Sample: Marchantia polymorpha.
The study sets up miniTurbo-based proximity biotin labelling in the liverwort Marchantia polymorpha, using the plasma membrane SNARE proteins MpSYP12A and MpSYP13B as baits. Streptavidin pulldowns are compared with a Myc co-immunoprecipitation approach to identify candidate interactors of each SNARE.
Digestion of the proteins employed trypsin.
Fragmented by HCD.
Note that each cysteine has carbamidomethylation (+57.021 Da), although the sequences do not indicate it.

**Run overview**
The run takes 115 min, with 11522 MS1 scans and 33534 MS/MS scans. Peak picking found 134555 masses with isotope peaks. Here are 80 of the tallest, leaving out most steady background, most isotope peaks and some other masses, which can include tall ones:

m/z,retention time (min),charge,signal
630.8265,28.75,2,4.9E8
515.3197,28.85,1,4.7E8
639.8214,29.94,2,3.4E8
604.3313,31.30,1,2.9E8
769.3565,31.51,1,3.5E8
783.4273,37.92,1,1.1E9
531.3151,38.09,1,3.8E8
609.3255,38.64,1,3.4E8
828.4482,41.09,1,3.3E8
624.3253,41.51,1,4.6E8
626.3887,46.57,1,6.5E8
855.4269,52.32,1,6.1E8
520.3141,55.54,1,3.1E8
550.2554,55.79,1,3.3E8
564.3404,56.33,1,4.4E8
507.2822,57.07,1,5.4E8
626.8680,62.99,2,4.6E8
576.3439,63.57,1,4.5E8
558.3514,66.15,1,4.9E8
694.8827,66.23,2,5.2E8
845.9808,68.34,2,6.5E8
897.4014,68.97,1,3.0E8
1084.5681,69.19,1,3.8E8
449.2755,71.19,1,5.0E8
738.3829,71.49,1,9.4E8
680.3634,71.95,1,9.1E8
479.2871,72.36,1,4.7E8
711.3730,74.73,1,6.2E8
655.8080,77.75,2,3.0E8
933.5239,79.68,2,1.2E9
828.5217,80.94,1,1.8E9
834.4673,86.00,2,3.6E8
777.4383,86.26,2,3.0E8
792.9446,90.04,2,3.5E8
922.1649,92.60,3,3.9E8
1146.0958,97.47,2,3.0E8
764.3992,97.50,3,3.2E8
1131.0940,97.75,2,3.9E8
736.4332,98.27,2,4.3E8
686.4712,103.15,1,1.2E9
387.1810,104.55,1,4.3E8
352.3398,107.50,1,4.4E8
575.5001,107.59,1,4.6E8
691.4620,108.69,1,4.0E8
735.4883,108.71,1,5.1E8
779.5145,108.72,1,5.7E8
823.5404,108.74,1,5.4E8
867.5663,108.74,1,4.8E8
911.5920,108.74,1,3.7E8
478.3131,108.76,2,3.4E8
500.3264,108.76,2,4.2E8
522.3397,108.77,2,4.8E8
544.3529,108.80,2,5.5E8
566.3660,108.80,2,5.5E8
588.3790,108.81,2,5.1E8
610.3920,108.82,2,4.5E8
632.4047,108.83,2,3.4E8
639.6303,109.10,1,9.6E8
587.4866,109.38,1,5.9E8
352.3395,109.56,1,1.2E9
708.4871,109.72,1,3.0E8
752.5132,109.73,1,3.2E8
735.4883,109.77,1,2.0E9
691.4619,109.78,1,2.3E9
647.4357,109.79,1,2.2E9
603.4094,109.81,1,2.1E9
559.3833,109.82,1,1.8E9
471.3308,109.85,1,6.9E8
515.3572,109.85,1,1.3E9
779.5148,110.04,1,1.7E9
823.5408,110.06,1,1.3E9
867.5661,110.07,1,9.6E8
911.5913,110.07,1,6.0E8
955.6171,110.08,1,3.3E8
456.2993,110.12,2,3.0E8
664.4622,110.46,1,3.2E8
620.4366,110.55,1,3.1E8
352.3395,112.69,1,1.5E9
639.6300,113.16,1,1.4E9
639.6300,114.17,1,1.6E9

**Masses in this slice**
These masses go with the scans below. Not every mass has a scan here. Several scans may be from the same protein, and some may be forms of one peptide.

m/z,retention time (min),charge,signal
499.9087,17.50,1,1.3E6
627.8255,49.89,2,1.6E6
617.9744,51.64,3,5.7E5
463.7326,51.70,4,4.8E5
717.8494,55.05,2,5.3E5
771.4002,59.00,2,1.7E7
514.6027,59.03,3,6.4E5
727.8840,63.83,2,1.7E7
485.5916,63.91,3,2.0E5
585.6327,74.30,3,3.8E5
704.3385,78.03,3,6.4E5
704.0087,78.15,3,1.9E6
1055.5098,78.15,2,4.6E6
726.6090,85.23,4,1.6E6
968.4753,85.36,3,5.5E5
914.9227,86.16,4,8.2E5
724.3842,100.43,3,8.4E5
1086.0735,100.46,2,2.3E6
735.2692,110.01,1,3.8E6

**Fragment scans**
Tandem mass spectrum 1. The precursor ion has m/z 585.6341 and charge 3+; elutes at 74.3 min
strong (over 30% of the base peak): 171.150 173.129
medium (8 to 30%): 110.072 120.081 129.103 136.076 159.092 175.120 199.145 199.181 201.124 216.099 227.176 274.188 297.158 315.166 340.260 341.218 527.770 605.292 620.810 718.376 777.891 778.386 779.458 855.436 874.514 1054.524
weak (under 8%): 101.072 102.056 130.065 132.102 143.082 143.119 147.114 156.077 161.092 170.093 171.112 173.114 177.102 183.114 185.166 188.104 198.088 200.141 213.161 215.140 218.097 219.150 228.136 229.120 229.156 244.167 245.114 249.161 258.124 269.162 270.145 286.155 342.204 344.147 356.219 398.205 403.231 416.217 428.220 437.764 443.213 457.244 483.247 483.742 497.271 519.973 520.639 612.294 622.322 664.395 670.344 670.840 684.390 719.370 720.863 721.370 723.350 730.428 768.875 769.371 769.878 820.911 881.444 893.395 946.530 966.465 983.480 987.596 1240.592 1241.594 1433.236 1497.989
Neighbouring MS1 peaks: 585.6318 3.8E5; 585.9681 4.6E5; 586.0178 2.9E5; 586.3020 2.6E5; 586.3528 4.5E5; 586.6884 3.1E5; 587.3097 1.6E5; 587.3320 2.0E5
Peak labels:
- 101.07: Q immonium
- 102.06: E immonium
- 110.07: H immonium
- 159.09: W immonium
- 173.13: a2
- 175.12: y1
- 183.11: b2-H2O
- 188.10: NT-CO internal
- 198.09: NT-H2O internal
- 200.14: LN-CO internal
- 201.12: b2
- 216.10: NT internal
- 228.14: LN internal
- 229.12: EV internal
- 258.12: WA internal
- 274.19: y2
- 286.16: VW internal
- 297.16: b3-H2O
- 315.17: b3
- 344.15: DEV internal
- 398.21: b4-H2O
- 403.23: y3
- 416.22: b4
- 428.22: y7++
- 483.25: y8-H2O++
- 483.74: y8-NH3++
- 497.27: b5-H2O
- 527.77: y9++
- 605.29: y5
- 612.29: y10-NH3++
- 620.81: y10++
- 670.34: y11++
- 670.84: y11++ isotope
- 718.38: y6
- 720.86: y12++
- 721.37: y12++ isotope
- 768.88: y13-H2O++
- 769.37: y13-NH3++
- 769.88: y13-NH3++ isotope
- 777.89: y13++
- 778.39: y13++ isotope
- 855.44: y7
- 966.47: y8-NH3
- 1054.52: y9
Assignment: SLNTVWAQHLSDEVR 0.99
Source protein: Ribosomal protein L3 (AXG93_461s1200, A0A176VDP4)

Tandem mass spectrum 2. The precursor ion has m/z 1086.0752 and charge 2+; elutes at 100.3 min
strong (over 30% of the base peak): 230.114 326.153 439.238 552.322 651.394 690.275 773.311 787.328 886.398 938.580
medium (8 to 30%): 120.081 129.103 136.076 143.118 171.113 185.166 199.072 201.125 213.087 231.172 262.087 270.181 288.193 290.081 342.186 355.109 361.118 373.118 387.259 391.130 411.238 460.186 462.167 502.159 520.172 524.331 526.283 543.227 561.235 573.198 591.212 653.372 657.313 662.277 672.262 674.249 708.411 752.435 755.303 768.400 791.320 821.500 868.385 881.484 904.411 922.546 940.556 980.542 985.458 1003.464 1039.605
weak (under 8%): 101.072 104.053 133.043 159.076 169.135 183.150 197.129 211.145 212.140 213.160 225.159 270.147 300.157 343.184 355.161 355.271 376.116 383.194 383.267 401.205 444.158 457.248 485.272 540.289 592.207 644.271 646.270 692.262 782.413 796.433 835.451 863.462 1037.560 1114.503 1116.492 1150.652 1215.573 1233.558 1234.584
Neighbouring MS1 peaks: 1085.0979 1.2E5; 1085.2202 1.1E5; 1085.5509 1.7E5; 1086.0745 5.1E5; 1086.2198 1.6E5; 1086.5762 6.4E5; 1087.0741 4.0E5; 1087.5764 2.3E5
Peak labels:
- 104.05: M immonium
- 133.04: C(cam) immonium
- 213.09: b2-H2O
- 213.16: y2-H2O
- 231.17: y2
- 270.18: y3-H2O
- 288.19: y3
- 300.16: EAV internal
- 326.15: PPM internal
- 342.19: PMI internal
- 361.12: CEA internal
- 373.12: b3-H2O
- 383.27: IIVG internal
- 387.26: y4
- 391.13: b3
- 401.21: EAVT internal
- 439.24: PPMI internal
- 460.19: CEAV internal
- 462.17: TCEA internal
- 502.16: b4-H2O
- 520.17: b4
- 552.32: PPMII internal
- 573.20: b5-H2O
- 591.21: b5
- 651.39: PPMIIV internal
- 672.26: b6-H2O
- 690.28: b6
- 773.31: b7-H2O
- 791.32: b7
- 886.40: b8-H2O
- 904.41: b8
- 938.58: y9
- 985.46: b9-H2O
- 1003.46: b9
- 1039.61: y10
- 1114.50: b10-H2O
- 1150.65: y11-H2O
- 1215.57: b11-H2O
- 1233.56: b11
Assignment: ETCEAVTIVETPPMIIVGLV 0.99
Source protein: Ribosomal protein L3 (AXG93_461s1200, A0A176VDP4)

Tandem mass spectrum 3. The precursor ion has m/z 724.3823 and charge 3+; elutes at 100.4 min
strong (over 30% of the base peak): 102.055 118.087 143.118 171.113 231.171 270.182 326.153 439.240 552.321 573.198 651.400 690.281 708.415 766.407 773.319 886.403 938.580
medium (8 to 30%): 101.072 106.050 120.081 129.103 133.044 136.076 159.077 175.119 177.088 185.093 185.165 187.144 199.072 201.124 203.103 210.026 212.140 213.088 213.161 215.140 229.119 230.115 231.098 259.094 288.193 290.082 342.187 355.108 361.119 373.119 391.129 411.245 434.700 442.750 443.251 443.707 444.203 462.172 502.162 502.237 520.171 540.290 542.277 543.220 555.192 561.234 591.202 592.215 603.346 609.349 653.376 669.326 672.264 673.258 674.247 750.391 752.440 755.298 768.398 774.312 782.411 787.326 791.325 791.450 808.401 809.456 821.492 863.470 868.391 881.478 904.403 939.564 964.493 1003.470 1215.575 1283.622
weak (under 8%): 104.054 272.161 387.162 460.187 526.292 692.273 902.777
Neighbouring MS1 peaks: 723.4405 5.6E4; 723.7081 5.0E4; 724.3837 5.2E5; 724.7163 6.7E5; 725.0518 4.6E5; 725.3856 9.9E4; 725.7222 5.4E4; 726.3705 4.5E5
Same neutral mass as scan 2, at another charge and at about the same time. The peaks in common include that scan's b5, b6, b7, b8, b9, y2, y3 and y9.
Peak labels:
- 102.06: a1
- 104.05: M immonium
- 118.09: y1
- 133.04: C(cam) immonium
- 203.10: a2
- 213.09: b2-H2O
- 213.16: y2-H2O
- 231.10: b2
- 231.17: y2
- 270.18: y3-H2O
- 272.16: AVT internal
- 288.19: y3
- 326.15: PPM internal
- 342.19: PMI internal
- 361.12: CEA internal
- 373.12: b3-H2O
- 391.13: b3
- 439.24: PPMI internal
- 443.25: TIVE internal
- 460.19: CEAV internal
- 502.16: b4-H2O
- 520.17: b4
- 552.32: PPMII internal
- 573.20: b5-H2O
- 591.20: b5
- 672.26: b6-H2O
- 690.28: b6
- 773.32: b7-H2O
- 791.33: b7
- 886.40: b8-H2O
- 904.40: b8
- 938.58: y9
- 1003.47: b9
- 1215.58: b11-H2O
Assignment: ETCEAVTIVETPPMIIVGLV 0.99
Source protein: Ribosomal protein L3 (AXG93_461s1200, A0A176VDP4)

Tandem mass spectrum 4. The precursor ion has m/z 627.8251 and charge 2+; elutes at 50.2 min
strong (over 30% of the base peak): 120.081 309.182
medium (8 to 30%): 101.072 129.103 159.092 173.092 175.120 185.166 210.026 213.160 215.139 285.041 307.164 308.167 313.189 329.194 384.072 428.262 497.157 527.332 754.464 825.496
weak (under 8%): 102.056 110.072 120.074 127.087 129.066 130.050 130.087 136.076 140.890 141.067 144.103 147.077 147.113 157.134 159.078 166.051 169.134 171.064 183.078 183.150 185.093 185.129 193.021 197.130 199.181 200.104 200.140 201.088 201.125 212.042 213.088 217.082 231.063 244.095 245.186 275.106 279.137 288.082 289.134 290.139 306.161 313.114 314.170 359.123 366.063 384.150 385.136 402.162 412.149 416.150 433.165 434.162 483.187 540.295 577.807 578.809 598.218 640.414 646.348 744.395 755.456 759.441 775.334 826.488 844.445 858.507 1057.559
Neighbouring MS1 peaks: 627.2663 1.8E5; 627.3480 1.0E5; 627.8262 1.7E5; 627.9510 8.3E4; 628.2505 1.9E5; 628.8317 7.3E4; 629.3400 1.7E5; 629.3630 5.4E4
Peak labels:
- 101.07: a2
- 129.07: b2
- 173.09: y2
- 244.10: b3
- 329.19: y3
- 359.12: b4
- 412.15: b5-H2O
- 428.26: y4
- 483.19: b6-H2O
- 527.33: y5
- 598.22: b7-NH3
- 640.41: y6
- 754.46: y7
- 825.50: y8
Assignment: AGDDAANLVVRPG 0.99
Source protein: Molybdopterin biosynthesis protein CNX1 (Mp_6g16140, A0AAF6BSL3)

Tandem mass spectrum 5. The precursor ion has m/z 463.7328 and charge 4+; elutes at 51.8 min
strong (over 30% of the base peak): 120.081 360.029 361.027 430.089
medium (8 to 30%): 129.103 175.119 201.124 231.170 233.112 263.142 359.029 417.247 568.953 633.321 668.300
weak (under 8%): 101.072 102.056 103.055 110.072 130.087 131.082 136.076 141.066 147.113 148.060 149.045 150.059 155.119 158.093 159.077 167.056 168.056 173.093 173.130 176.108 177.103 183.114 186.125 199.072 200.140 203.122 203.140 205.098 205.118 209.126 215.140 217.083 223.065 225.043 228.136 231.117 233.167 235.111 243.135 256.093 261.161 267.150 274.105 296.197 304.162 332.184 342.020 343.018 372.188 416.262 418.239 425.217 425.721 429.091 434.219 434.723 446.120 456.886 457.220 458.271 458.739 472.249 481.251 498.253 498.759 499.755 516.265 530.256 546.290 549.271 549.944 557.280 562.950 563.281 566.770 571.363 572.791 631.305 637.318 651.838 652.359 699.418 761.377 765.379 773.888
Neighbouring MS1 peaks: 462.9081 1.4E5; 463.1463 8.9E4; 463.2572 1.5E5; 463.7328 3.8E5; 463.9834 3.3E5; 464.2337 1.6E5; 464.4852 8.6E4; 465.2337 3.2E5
Peak labels:
- 101.07: Q immonium
- 102.06: E immonium
- 120.08: F immonium
- 158.09: y1-NH3
- 175.12: y1
- 177.10: a2
- 205.10: b2
- 209.13: y3++
- 256.09: GTD-H2O internal
- 274.11: GTD internal
- 304.16: y2
- 372.19: y6-H2O++
- 417.25: y3
- 516.27: y13+++
- 546.29: y4
- 549.94: y14+++
- 568.95: y15+++
- 633.32: y5
- 761.38: y6
- 765.38: y13-NH3++
- 773.89: y13++
Assignment: FGTDEGKKDIQSELER 0.99
Source protein: Ribosomal protein L3 (AXG93_461s1200, A0A176VDP4)

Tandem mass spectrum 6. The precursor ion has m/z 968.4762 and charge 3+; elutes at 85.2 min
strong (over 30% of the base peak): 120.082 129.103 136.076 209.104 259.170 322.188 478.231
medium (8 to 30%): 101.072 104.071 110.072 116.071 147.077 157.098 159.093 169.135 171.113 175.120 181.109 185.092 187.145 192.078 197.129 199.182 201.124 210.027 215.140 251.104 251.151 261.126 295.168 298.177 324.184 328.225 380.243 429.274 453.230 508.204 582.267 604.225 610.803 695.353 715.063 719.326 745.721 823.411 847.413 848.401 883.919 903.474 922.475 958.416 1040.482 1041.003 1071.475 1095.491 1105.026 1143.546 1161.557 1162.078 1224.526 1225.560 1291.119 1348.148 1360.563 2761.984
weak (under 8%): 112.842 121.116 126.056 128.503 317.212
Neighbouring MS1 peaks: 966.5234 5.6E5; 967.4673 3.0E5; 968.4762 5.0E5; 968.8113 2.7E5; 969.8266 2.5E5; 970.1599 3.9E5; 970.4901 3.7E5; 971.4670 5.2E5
Peak labels:
- 101.07: Q immonium
- 110.07: H immonium
- 120.08: F immonium
- 129.10: y1-H2O
- 136.08: Y immonium
- 181.11: a2
- 209.10: b2
- 322.19: b3
- 453.23: b4
- 582.27: b5
- 695.35: b6
- 823.41: b7
- 847.41: y7
- 922.48: b8
- 1041.00: y19++
- 1105.03: y20++
- 1161.56: y21++
- 1348.15: y24++
Assignment: AHLMEIQVN[Deamidated]GGSIAEKVDYGYGFFEK 0.75; AHLMEIQVNGGSIAEKVDYGYGFFEK via the M+1 peak 0.15
Source protein: Ribosomal protein L3 (AXG93_461s1200, A0A176VDP4)

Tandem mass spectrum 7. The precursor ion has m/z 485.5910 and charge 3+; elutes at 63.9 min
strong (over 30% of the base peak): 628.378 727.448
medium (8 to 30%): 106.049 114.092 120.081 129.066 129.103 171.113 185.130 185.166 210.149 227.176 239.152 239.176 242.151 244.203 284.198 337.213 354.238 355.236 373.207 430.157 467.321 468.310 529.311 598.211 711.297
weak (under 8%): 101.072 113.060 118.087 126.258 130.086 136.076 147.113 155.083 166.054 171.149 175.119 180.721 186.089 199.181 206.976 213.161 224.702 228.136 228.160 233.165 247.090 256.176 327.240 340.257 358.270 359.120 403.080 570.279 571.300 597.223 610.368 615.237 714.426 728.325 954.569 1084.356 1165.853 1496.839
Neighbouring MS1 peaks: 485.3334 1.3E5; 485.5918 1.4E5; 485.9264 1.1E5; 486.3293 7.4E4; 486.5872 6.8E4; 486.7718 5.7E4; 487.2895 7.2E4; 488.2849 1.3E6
Against scan 4, the neutral mass is about 200.12 Da heavier. Recurring here: scan 4's b2 and b4. Shifted by that mass: scan 4's y2 to 373.21 (y4 here), y3 to 529.31 (y5 here), y4 to 628.38 (y6 here), y5 to 727.45 (y7 here), y7 to 954.57 (y9 here).
Peak labels:
- 101.07: a2
- 118.09: y1
- 129.07: b2
- 359.12: b4
- 373.21: y4
- 430.16: b5
- 529.31: y5
- 597.22: b7-H2O
- 598.21: b7-NH3
- 610.37: y6-H2O
- 615.24: b7
- 628.38: y6
- 711.30: b8-NH3
- 727.45: y7
- 728.33: b8
- 954.57: y9
Assignment: AGDDAANLVVRPGTV 0.99
Source protein: Molybdopterin biosynthesis protein CNX1 (Mp_6g16140, A0AAF6BSL3)

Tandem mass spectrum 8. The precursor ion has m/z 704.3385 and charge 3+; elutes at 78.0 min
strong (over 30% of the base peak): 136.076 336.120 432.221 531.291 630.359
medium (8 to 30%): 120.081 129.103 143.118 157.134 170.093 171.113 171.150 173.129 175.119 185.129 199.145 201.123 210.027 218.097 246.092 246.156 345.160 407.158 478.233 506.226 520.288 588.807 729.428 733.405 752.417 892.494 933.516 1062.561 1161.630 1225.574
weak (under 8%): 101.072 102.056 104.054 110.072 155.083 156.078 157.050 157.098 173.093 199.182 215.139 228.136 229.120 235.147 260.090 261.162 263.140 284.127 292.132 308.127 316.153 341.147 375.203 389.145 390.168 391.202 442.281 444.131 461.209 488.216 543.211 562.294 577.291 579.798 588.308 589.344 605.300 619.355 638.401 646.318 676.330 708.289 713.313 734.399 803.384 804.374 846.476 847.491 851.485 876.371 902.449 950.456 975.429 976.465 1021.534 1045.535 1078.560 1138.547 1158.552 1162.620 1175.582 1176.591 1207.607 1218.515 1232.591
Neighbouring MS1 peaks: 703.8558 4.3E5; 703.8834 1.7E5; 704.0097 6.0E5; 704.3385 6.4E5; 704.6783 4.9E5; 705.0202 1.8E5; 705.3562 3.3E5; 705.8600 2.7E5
Peak labels:
- 102.06: E immonium
- 129.10: VG-CO internal
- 136.08: Y immonium
- 143.12: AV-CO internal
- 155.08: GP internal
- 157.10: VG internal
- 171.11: AV internal
- 171.15: VV-CO internal
- 175.12: y1
- 199.15: VV internal
- 235.15: YV-CO internal
- 246.16: y2
- 260.09: SDG internal
- 263.14: YV internal
- 284.13: PGE internal
- 292.13: GYA internal
- 308.13: a3
- 336.12: b3
- 341.15: GPGE internal
- 375.20: y3
- 389.15: b4-H2O
- 391.20: GYAV internal
- 407.16: b4
- 432.22: y4
- 478.23: a5
- 488.22: b5-H2O
- 506.23: b5
- 531.29: y5
- 579.80: y11-NH3++
- 588.31: y11++
- 588.81: y11++ isotope
- 605.30: b6
- 630.36: y6
- 676.33: b7
- 729.43: y7
- 892.49: y8
- 1021.53: y9
- 1078.56: y10
Assignment: DGYAVVASDGPGEYVVVGEAR via the M+1 peak 0.90
Source protein: Molybdopterin biosynthesis protein CNX1 (Mp_6g16140, A0AAF6BSL3)

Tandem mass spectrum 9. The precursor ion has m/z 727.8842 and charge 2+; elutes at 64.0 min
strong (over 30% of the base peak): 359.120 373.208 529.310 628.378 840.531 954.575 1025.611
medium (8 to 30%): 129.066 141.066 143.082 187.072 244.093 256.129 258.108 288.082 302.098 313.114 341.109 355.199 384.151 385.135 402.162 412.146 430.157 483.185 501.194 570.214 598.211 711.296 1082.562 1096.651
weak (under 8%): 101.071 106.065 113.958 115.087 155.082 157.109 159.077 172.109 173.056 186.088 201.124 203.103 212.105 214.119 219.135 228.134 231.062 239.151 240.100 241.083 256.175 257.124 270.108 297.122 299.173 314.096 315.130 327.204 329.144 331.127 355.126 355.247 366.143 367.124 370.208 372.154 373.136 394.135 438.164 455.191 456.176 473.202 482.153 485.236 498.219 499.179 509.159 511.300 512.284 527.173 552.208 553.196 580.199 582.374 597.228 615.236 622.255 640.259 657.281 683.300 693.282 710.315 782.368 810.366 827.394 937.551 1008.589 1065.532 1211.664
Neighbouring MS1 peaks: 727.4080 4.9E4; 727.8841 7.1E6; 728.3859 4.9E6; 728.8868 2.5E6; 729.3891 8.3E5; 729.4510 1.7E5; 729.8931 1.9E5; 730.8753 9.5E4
The same neutral mass as scan 7, at another charge and at about the same time. The peaks in common include that scan's b2, b4, b5, b7, y4, y5, y6 and y9.
Peak labels:
- 101.07: a2
- 115.09: AA-CO internal
- 129.07: b2
- 141.07: GT-H2O internal
- 143.08: AA internal
- 155.08: PG internal
- 159.08: GT internal
- 173.06: GD internal
- 186.09: AN internal
- 187.07: DA internal
- 201.12: y2-H2O
- 219.14: y2
- 228.13: NL internal
- 231.06: DD internal
- 244.09: b3
- 256.13: PGT internal
- 256.18: VR internal
- 257.12: AAN internal
- 258.11: DAA internal
- 288.08: GDD internal
- 299.17: ANL internal
- 302.10: DDA internal
- 327.20: NLV internal
- 331.13: a4
- 341.11: b4-H2O
- 355.20: y4-H2O
- 355.25: VVR internal
- 359.12: b4
- 370.21: AANL internal
- 372.15: DAAN internal
- 373.14: DDAA internal
- 373.21: y4
- 402.16: a5
- 412.15: b5-H2O
- 430.16: b5
- 473.20: a6
- 483.19: b6-H2O
- 501.19: b6
- 511.30: y5-H2O
- 512.28: y5-NH3
- 529.31: y5
- 597.23: b7-H2O
- 598.21: b7-NH3
- 615.24: b7
- 628.38: y6
- 710.32: b8-H2O
- 711.30: b8-NH3
- 810.37: b9-NH3
- 827.39: b9
- 840.53: y8
- 937.55: y9-NH3
- 954.58: y9
- 1008.59: y10-NH3
- 1025.61: y10
- 1065.53: b11-NH3
- 1082.56: b11
- 1096.65: y11
Assignment: AGDDAANLVVRPGTV 0.99
Source protein: Molybdopterin biosynthesis protein CNX1 (Mp_6g16140, A0AAF6BSL3)

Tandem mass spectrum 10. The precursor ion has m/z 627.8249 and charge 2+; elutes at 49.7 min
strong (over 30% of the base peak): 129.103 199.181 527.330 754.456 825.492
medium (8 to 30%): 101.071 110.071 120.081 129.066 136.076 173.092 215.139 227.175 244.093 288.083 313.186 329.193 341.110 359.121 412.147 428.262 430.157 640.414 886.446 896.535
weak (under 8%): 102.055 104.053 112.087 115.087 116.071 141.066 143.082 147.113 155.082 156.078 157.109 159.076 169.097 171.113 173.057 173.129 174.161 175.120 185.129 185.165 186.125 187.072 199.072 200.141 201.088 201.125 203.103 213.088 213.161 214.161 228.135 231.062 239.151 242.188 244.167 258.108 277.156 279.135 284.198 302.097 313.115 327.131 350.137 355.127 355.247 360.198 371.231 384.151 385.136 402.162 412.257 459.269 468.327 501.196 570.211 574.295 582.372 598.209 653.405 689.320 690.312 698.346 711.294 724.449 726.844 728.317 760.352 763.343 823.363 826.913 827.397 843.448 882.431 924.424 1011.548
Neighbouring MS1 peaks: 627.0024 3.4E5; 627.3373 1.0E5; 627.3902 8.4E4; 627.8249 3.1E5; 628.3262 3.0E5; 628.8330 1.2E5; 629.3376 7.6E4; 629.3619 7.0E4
The same precursor as scan 4. Shared peaks include that scan's b4, y2, y3, y4, y5, y6, y7 and y8.
Peak labels:
- 101.07: a2
- 112.09: R-NH3 immonium
- 129.07: b2
- 155.08: y2-H2O
- 173.09: y2
- 244.09: b3
- 258.11: DAA internal
- 288.08: GDD internal
- 302.10: DDA internal
- 329.19: y3
- 341.11: b4-H2O
- 355.25: VVR internal
- 359.12: b4
- 402.16: a5
- 412.15: b5-H2O
- 428.26: y4
- 430.16: b5
- 468.33: LVVR internal
- 501.20: b6
- 527.33: y5
- 598.21: b7-NH3
- 640.41: y6
- 711.29: b8-NH3
- 728.32: b8
- 754.46: y7
- 825.49: y8
- 827.40: b9
- 896.54: y9
Assignment: AGDDAANLVVRPG 0.99
Source protein: Molybdopterin biosynthesis protein CNX1 (Mp_6g16140, A0AAF6BSL3)

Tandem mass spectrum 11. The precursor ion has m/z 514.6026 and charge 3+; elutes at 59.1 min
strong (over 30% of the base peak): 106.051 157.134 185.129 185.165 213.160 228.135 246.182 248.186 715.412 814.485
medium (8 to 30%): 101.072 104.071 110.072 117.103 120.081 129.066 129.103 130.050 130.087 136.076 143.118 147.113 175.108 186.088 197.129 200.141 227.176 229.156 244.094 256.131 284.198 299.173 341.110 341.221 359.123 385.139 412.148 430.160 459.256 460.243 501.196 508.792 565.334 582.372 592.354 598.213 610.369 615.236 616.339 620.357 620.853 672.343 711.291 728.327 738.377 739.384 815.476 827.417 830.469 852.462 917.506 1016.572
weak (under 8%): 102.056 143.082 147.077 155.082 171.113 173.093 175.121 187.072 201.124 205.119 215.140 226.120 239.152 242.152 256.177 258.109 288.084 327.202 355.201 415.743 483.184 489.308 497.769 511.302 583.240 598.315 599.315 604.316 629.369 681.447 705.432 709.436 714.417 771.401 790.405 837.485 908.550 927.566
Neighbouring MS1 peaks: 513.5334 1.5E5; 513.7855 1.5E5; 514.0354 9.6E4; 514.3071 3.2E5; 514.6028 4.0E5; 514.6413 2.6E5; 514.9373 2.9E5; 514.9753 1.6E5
Relative to scan 9, the neutral mass is about 87.03 Da heavier. Recurring here: scan 9's b2, b3, b4, b5, b6 and b7. Moved by the same mass: scan 9's y4 to 460.24 (y5 here), y5 to 616.34 (y6 here), y6 to 715.41 (y7 here), y8 to 927.57 (y9 here).
Peak labels:
- 101.07: a2
- 106.05: y1
- 129.07: b2
- 205.12: y2
- 244.09: b3
- 256.13: PGT internal
- 258.11: DAA internal
- 288.08: GDD internal
- 299.17: ANL internal
- 327.20: NLV internal
- 341.11: b4-H2O
- 355.20: PGTV internal
- 359.12: b4
- 412.15: b5-H2O
- 430.16: b5
- 460.24: y5
- 483.18: b6-H2O
- 501.20: b6
- 592.35: y12++
- 598.21: b7-NH3
- 599.32: y6-NH3
- 615.24: b7
- 616.34: y6
- 711.29: b8-NH3
- 715.41: y7
- 728.33: b8
- 771.40: precursor++
- 814.49: y8
- 927.57: y9
Assignment: AGDDAANLVVRPGTVS 0.99
Source protein: Molybdopterin biosynthesis protein CNX1 (Mp_6g16140, A0AAF6BSL3)

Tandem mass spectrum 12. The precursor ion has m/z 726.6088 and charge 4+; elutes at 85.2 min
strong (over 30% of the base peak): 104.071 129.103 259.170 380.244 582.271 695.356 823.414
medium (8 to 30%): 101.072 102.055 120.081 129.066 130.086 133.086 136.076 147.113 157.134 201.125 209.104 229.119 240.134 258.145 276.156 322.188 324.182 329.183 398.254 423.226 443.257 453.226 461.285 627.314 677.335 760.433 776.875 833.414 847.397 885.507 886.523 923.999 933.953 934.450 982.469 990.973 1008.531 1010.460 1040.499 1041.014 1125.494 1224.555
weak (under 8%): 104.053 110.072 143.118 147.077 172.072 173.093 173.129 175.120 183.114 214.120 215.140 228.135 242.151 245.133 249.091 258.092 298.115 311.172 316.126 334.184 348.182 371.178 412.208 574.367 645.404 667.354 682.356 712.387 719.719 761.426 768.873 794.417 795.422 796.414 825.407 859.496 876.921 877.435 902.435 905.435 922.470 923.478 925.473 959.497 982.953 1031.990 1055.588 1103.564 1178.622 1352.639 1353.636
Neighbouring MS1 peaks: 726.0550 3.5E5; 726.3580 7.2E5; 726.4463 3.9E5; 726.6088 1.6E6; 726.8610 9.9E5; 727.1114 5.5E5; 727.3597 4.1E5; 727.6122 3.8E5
Peak labels:
- 101.07: Q immonium
- 102.06: E immonium
- 104.05: M immonium
- 110.07: H immonium
- 120.08: F immonium
- 129.10: y1-H2O
- 130.09: y1-NH3
- 136.08: Y immonium
- 147.11: y1
- 172.07: NG internal
- 173.13: SI-CO internal
- 183.11: SI-H2O internal
- 201.13: SI internal
- 209.10: b2
- 214.12: VN internal
- 228.14: QV internal
- 242.15: IQ internal
- 245.13: LM internal
- 258.15: y2-H2O
- 276.16: y2
- 311.17: AEK-H2O internal
- 316.13: NGGS internal
- 322.19: b3
- 329.18: AEK internal
- 348.18: b6++
- 412.21: b7++
- 423.23: y3
- 453.23: b4
- 582.27: b5
- 627.31: y5
- 677.34: b6-H2O
- 695.36: b6
- 776.88: y13++
- 795.42: a7
- 823.41: b7
- 833.41: y14++
- 847.40: y7
- 876.92: y15++
- 905.44: y16++
- 922.47: b8
- 923.48: b8 isotope
- 933.95: y17++
- 934.45: y17++ isotope
- 982.47: y18-NH3++
- 990.97: y18++
- 1010.46: y8
- 1031.99: y19-NH3++
- 1040.50: y19++
- 1125.49: y9
- 1224.56: y10
- 1352.64: y11
- 1353.64: y11 isotope
Assignment: AHLMEIQVNGGSIAEKVDYGYGFFEK via the M+1 peak 0.99
Source protein: Ribosomal protein L3 (AXG93_461s1200, A0A176VDP4)

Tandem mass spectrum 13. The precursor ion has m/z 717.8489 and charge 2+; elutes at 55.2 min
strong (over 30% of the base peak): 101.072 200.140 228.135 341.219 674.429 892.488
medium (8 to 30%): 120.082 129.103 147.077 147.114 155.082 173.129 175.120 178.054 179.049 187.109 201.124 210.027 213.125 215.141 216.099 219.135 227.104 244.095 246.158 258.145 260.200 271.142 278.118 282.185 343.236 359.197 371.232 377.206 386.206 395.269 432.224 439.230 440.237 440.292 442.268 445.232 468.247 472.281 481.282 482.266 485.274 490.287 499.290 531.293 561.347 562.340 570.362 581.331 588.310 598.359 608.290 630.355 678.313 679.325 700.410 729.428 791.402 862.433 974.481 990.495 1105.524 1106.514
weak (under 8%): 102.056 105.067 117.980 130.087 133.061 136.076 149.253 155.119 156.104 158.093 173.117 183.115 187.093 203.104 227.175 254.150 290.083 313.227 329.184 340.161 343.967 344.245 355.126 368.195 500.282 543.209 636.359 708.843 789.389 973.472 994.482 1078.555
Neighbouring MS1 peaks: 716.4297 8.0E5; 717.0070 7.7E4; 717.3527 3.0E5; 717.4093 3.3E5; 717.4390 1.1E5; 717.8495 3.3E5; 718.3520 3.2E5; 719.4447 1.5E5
Peak labels:
- 102.06: E immonium
- 136.08: Y immonium
- 158.09: y1-NH3
- 175.12: y1
- 246.16: y2
- 432.22: y4
- 531.29: y5
- 543.21: b6
- 588.31: y11++
- 630.36: y6
- 708.84: precursor-H2O++
- 729.43: y7
- 892.49: y8
- 1078.56: y10
Assignment: SDGPGEYVVVGEAR 0.90
Source protein: Molybdopterin biosynthesis protein CNX1 (Mp_6g16140, A0AAF6BSL3)

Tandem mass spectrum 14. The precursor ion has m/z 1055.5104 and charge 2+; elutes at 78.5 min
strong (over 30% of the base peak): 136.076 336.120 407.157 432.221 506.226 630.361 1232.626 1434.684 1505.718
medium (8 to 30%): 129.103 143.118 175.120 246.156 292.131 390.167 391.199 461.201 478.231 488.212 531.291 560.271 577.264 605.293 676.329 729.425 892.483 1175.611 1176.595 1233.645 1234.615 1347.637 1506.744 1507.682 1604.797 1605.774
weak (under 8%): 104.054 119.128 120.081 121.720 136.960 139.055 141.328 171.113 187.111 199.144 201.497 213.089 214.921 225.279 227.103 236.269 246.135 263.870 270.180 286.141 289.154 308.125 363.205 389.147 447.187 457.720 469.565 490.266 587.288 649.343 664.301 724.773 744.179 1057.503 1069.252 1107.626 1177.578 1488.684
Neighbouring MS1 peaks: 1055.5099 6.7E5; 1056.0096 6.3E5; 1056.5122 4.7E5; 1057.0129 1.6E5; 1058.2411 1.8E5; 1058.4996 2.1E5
Relative to scan 13, the neutral mass is about 675.32 Da heavier. The peaks in common include scan 13's y1, y2, y4, y5, y6, y7 and y8.
Peak labels:
- 136.08: Y immonium
- 143.12: AV-CO internal
- 171.11: AV internal
- 175.12: y1
- 199.14: VV internal
- 246.16: y2
- 270.18: AVV internal
- 286.14: VGE internal
- 292.13: GYA internal
- 308.13: a3
- 336.12: b3
- 389.15: b4-H2O
- 391.20: GYAV internal
- 407.16: b4
- 432.22: y4
- 447.19: PGEY internal
- 478.23: a5
- 488.21: b5-H2O
- 506.23: b5
- 531.29: y5
- 587.29: b6-H2O
- 605.29: b6
- 630.36: y6
- 676.33: b7
- 729.43: y7
- 892.48: y8
- 1175.61: y11
- 1232.63: y12
- 1347.64: y13
- 1434.68: y14
- 1488.68: y15-NH3
- 1505.72: y15
- 1604.80: y16
Assignment: DGYAVVASDGPGEYVVVGEAR 0.99
Source protein: Molybdopterin biosynthesis protein CNX1 (Mp_6g16140, A0AAF6BSL3)

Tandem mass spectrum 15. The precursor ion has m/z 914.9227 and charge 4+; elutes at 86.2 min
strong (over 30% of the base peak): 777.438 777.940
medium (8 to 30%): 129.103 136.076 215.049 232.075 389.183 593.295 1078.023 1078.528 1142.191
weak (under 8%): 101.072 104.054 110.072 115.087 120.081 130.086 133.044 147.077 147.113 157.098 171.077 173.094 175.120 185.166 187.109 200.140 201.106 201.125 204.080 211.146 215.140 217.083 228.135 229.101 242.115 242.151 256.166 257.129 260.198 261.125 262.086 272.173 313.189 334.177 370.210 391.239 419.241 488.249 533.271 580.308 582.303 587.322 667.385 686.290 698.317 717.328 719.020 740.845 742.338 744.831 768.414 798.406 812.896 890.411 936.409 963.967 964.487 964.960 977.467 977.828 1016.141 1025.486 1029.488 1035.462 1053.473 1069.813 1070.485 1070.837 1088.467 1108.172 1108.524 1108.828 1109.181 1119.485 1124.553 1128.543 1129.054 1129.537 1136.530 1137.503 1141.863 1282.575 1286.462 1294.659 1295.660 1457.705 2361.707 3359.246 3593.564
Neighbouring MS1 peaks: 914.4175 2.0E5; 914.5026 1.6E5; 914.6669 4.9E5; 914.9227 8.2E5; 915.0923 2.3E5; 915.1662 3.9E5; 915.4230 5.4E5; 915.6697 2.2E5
Peak labels:
- 104.05: M immonium
- 110.07: H immonium
- 120.08: F immonium
- 129.10: y1-H2O
- 130.09: y1-NH3
- 133.04: C(cam) immonium
- 136.08: Y immonium
- 147.11: y1
- 204.08: a2
- 232.08: b2
- 260.20: y2
- 391.24: y3
- 667.39: y5
- 719.02: y19+++
- 963.97: y17++
- 1025.49: y8
- 1029.49: y18++
- 1078.02: y19++
- 1078.53: y19++ isotope
- 1108.17: y29+++
- 1124.55: y9
- 1128.54: y20++
- 1129.05: y20++ isotope
- 1141.86: y30+++
- 1142.19: y30+++ isotope
- 1286.46: b11
- 1294.66: y11
- 1295.66: y11 isotope
Assignment: ACTDYDTSEKDITPMGGFAHYGIVNEDYLMIK via the M+2 peak 0.90
Source protein: Ribosomal protein L3 (AXG93_461s1200, A0A176VDP4)

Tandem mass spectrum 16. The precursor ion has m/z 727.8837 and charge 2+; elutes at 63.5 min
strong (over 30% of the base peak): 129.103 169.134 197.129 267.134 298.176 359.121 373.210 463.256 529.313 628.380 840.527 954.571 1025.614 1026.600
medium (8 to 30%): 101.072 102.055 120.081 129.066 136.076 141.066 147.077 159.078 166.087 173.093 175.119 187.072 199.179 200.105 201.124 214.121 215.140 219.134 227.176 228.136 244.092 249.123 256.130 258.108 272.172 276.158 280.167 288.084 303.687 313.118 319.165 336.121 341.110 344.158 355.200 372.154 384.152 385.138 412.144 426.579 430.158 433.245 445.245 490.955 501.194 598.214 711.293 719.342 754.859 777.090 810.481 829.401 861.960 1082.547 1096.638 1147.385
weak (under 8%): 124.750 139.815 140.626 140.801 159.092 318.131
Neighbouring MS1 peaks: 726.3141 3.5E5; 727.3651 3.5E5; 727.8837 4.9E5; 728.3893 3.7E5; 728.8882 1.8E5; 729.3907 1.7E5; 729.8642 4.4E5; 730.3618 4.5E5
The same precursor as scan 9. The peaks in common include that scan's y2, y4, y5, y6, y8, y9, y10 and y11.
Peak labels:
- 101.07: a2
- 129.07: b2
- 141.07: GT-H2O internal
- 159.08: GT internal
- 187.07: DA internal
- 201.12: y2-H2O
- 219.13: y2
- 228.14: NL internal
- 244.09: b3
- 256.13: PGT internal
- 258.11: DAA internal
- 276.16: y3
- 288.08: GDD internal
- 341.11: b4-H2O
- 355.20: y4-H2O
- 359.12: b4
- 372.15: DAAN internal
- 373.21: y4
- 412.14: b5-H2O
- 430.16: b5
- 501.19: b6
- 529.31: y5
- 598.21: b7-NH3
- 628.38: y6
- 711.29: b8-NH3
- 840.53: y8
- 954.57: y9
- 1025.61: y10
- 1082.55: b11
- 1096.64: y11
Assignment: AGDDAANLVVRPGTV 0.99
Source protein: Molybdopterin biosynthesis protein CNX1 (Mp_6g16140, A0AAF6BSL3)

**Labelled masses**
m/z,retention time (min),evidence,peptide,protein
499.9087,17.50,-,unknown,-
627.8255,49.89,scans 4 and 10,AGDDAANLVVRPG,Molybdopterin biosynthesis protein CNX1 (A0AAF6BSL3)
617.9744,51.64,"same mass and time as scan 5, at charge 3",FGTDEGKKDIQSELER,Ribosomal protein L3 (A0A176VDP4)
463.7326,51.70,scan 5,FGTDEGKKDIQSELER,Ribosomal protein L3 (A0A176VDP4)
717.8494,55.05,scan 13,SDGPGEYVVVGEAR,Molybdopterin biosynthesis protein CNX1 (A0AAF6BSL3)
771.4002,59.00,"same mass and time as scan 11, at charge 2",AGDDAANLVVRPGTVS,Molybdopterin biosynthesis protein CNX1 (A0AAF6BSL3)
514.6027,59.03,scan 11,AGDDAANLVVRPGTVS,Molybdopterin biosynthesis protein CNX1 (A0AAF6BSL3)
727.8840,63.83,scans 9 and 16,AGDDAANLVVRPGTV,Molybdopterin biosynthesis protein CNX1 (A0AAF6BSL3)
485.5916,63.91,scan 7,AGDDAANLVVRPGTV,Molybdopterin biosynthesis protein CNX1 (A0AAF6BSL3)
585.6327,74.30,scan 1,SLNTVWAQHLSDEVR,Ribosomal protein L3 (A0A176VDP4)
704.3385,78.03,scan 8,DGYAVVASDGPGEYVVVGEAR via the M+1 peak,Molybdopterin biosynthesis protein CNX1 (A0AAF6BSL3)
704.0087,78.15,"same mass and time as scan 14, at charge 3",DGYAVVASDGPGEYVVVGEAR,Molybdopterin biosynthesis protein CNX1 (A0AAF6BSL3)
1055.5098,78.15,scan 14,DGYAVVASDGPGEYVVVGEAR,Molybdopterin biosynthesis protein CNX1 (A0AAF6BSL3)
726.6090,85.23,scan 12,AHLMEIQVNGGSIAEKVDYGYGFFEK via the M+1 peak,Ribosomal protein L3 (A0A176VDP4)
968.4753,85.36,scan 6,AHLMEIQVN[Deamidated]GGSIAEKVDYGYGFFEK (uncertain),Ribosomal protein L3 (A0A176VDP4)
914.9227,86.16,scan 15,ACTDYDTSEKDITPMGGFAHYGIVNEDYLMIK via the M+2 peak,Ribosomal protein L3 (A0A176VDP4)
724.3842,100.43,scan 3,ETCEAVTIVETPPMIIVGLV,Ribosomal protein L3 (A0A176VDP4)
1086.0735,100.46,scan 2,ETCEAVTIVETPPMIIVGLV,Ribosomal protein L3 (A0A176VDP4)
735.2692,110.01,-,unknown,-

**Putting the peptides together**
- Scans 1, 2, 3, 5, 6, 12 and 15: 5 peptides of Ribosomal protein L3 (AXG93_461s1200, A0A176VDP4). These scans cover residues 71-90, 101-115, 137-152, 179-204 and 298-329 of its 389 residues.
- Scans 4, 7, 8, 9, 10, 11, 13, 14 and 16: 5 peptides of Molybdopterin biosynthesis protein CNX1 (Mp_6g16140, A0AAF6BSL3). These scans cover residues 69-105 of its 121 residues.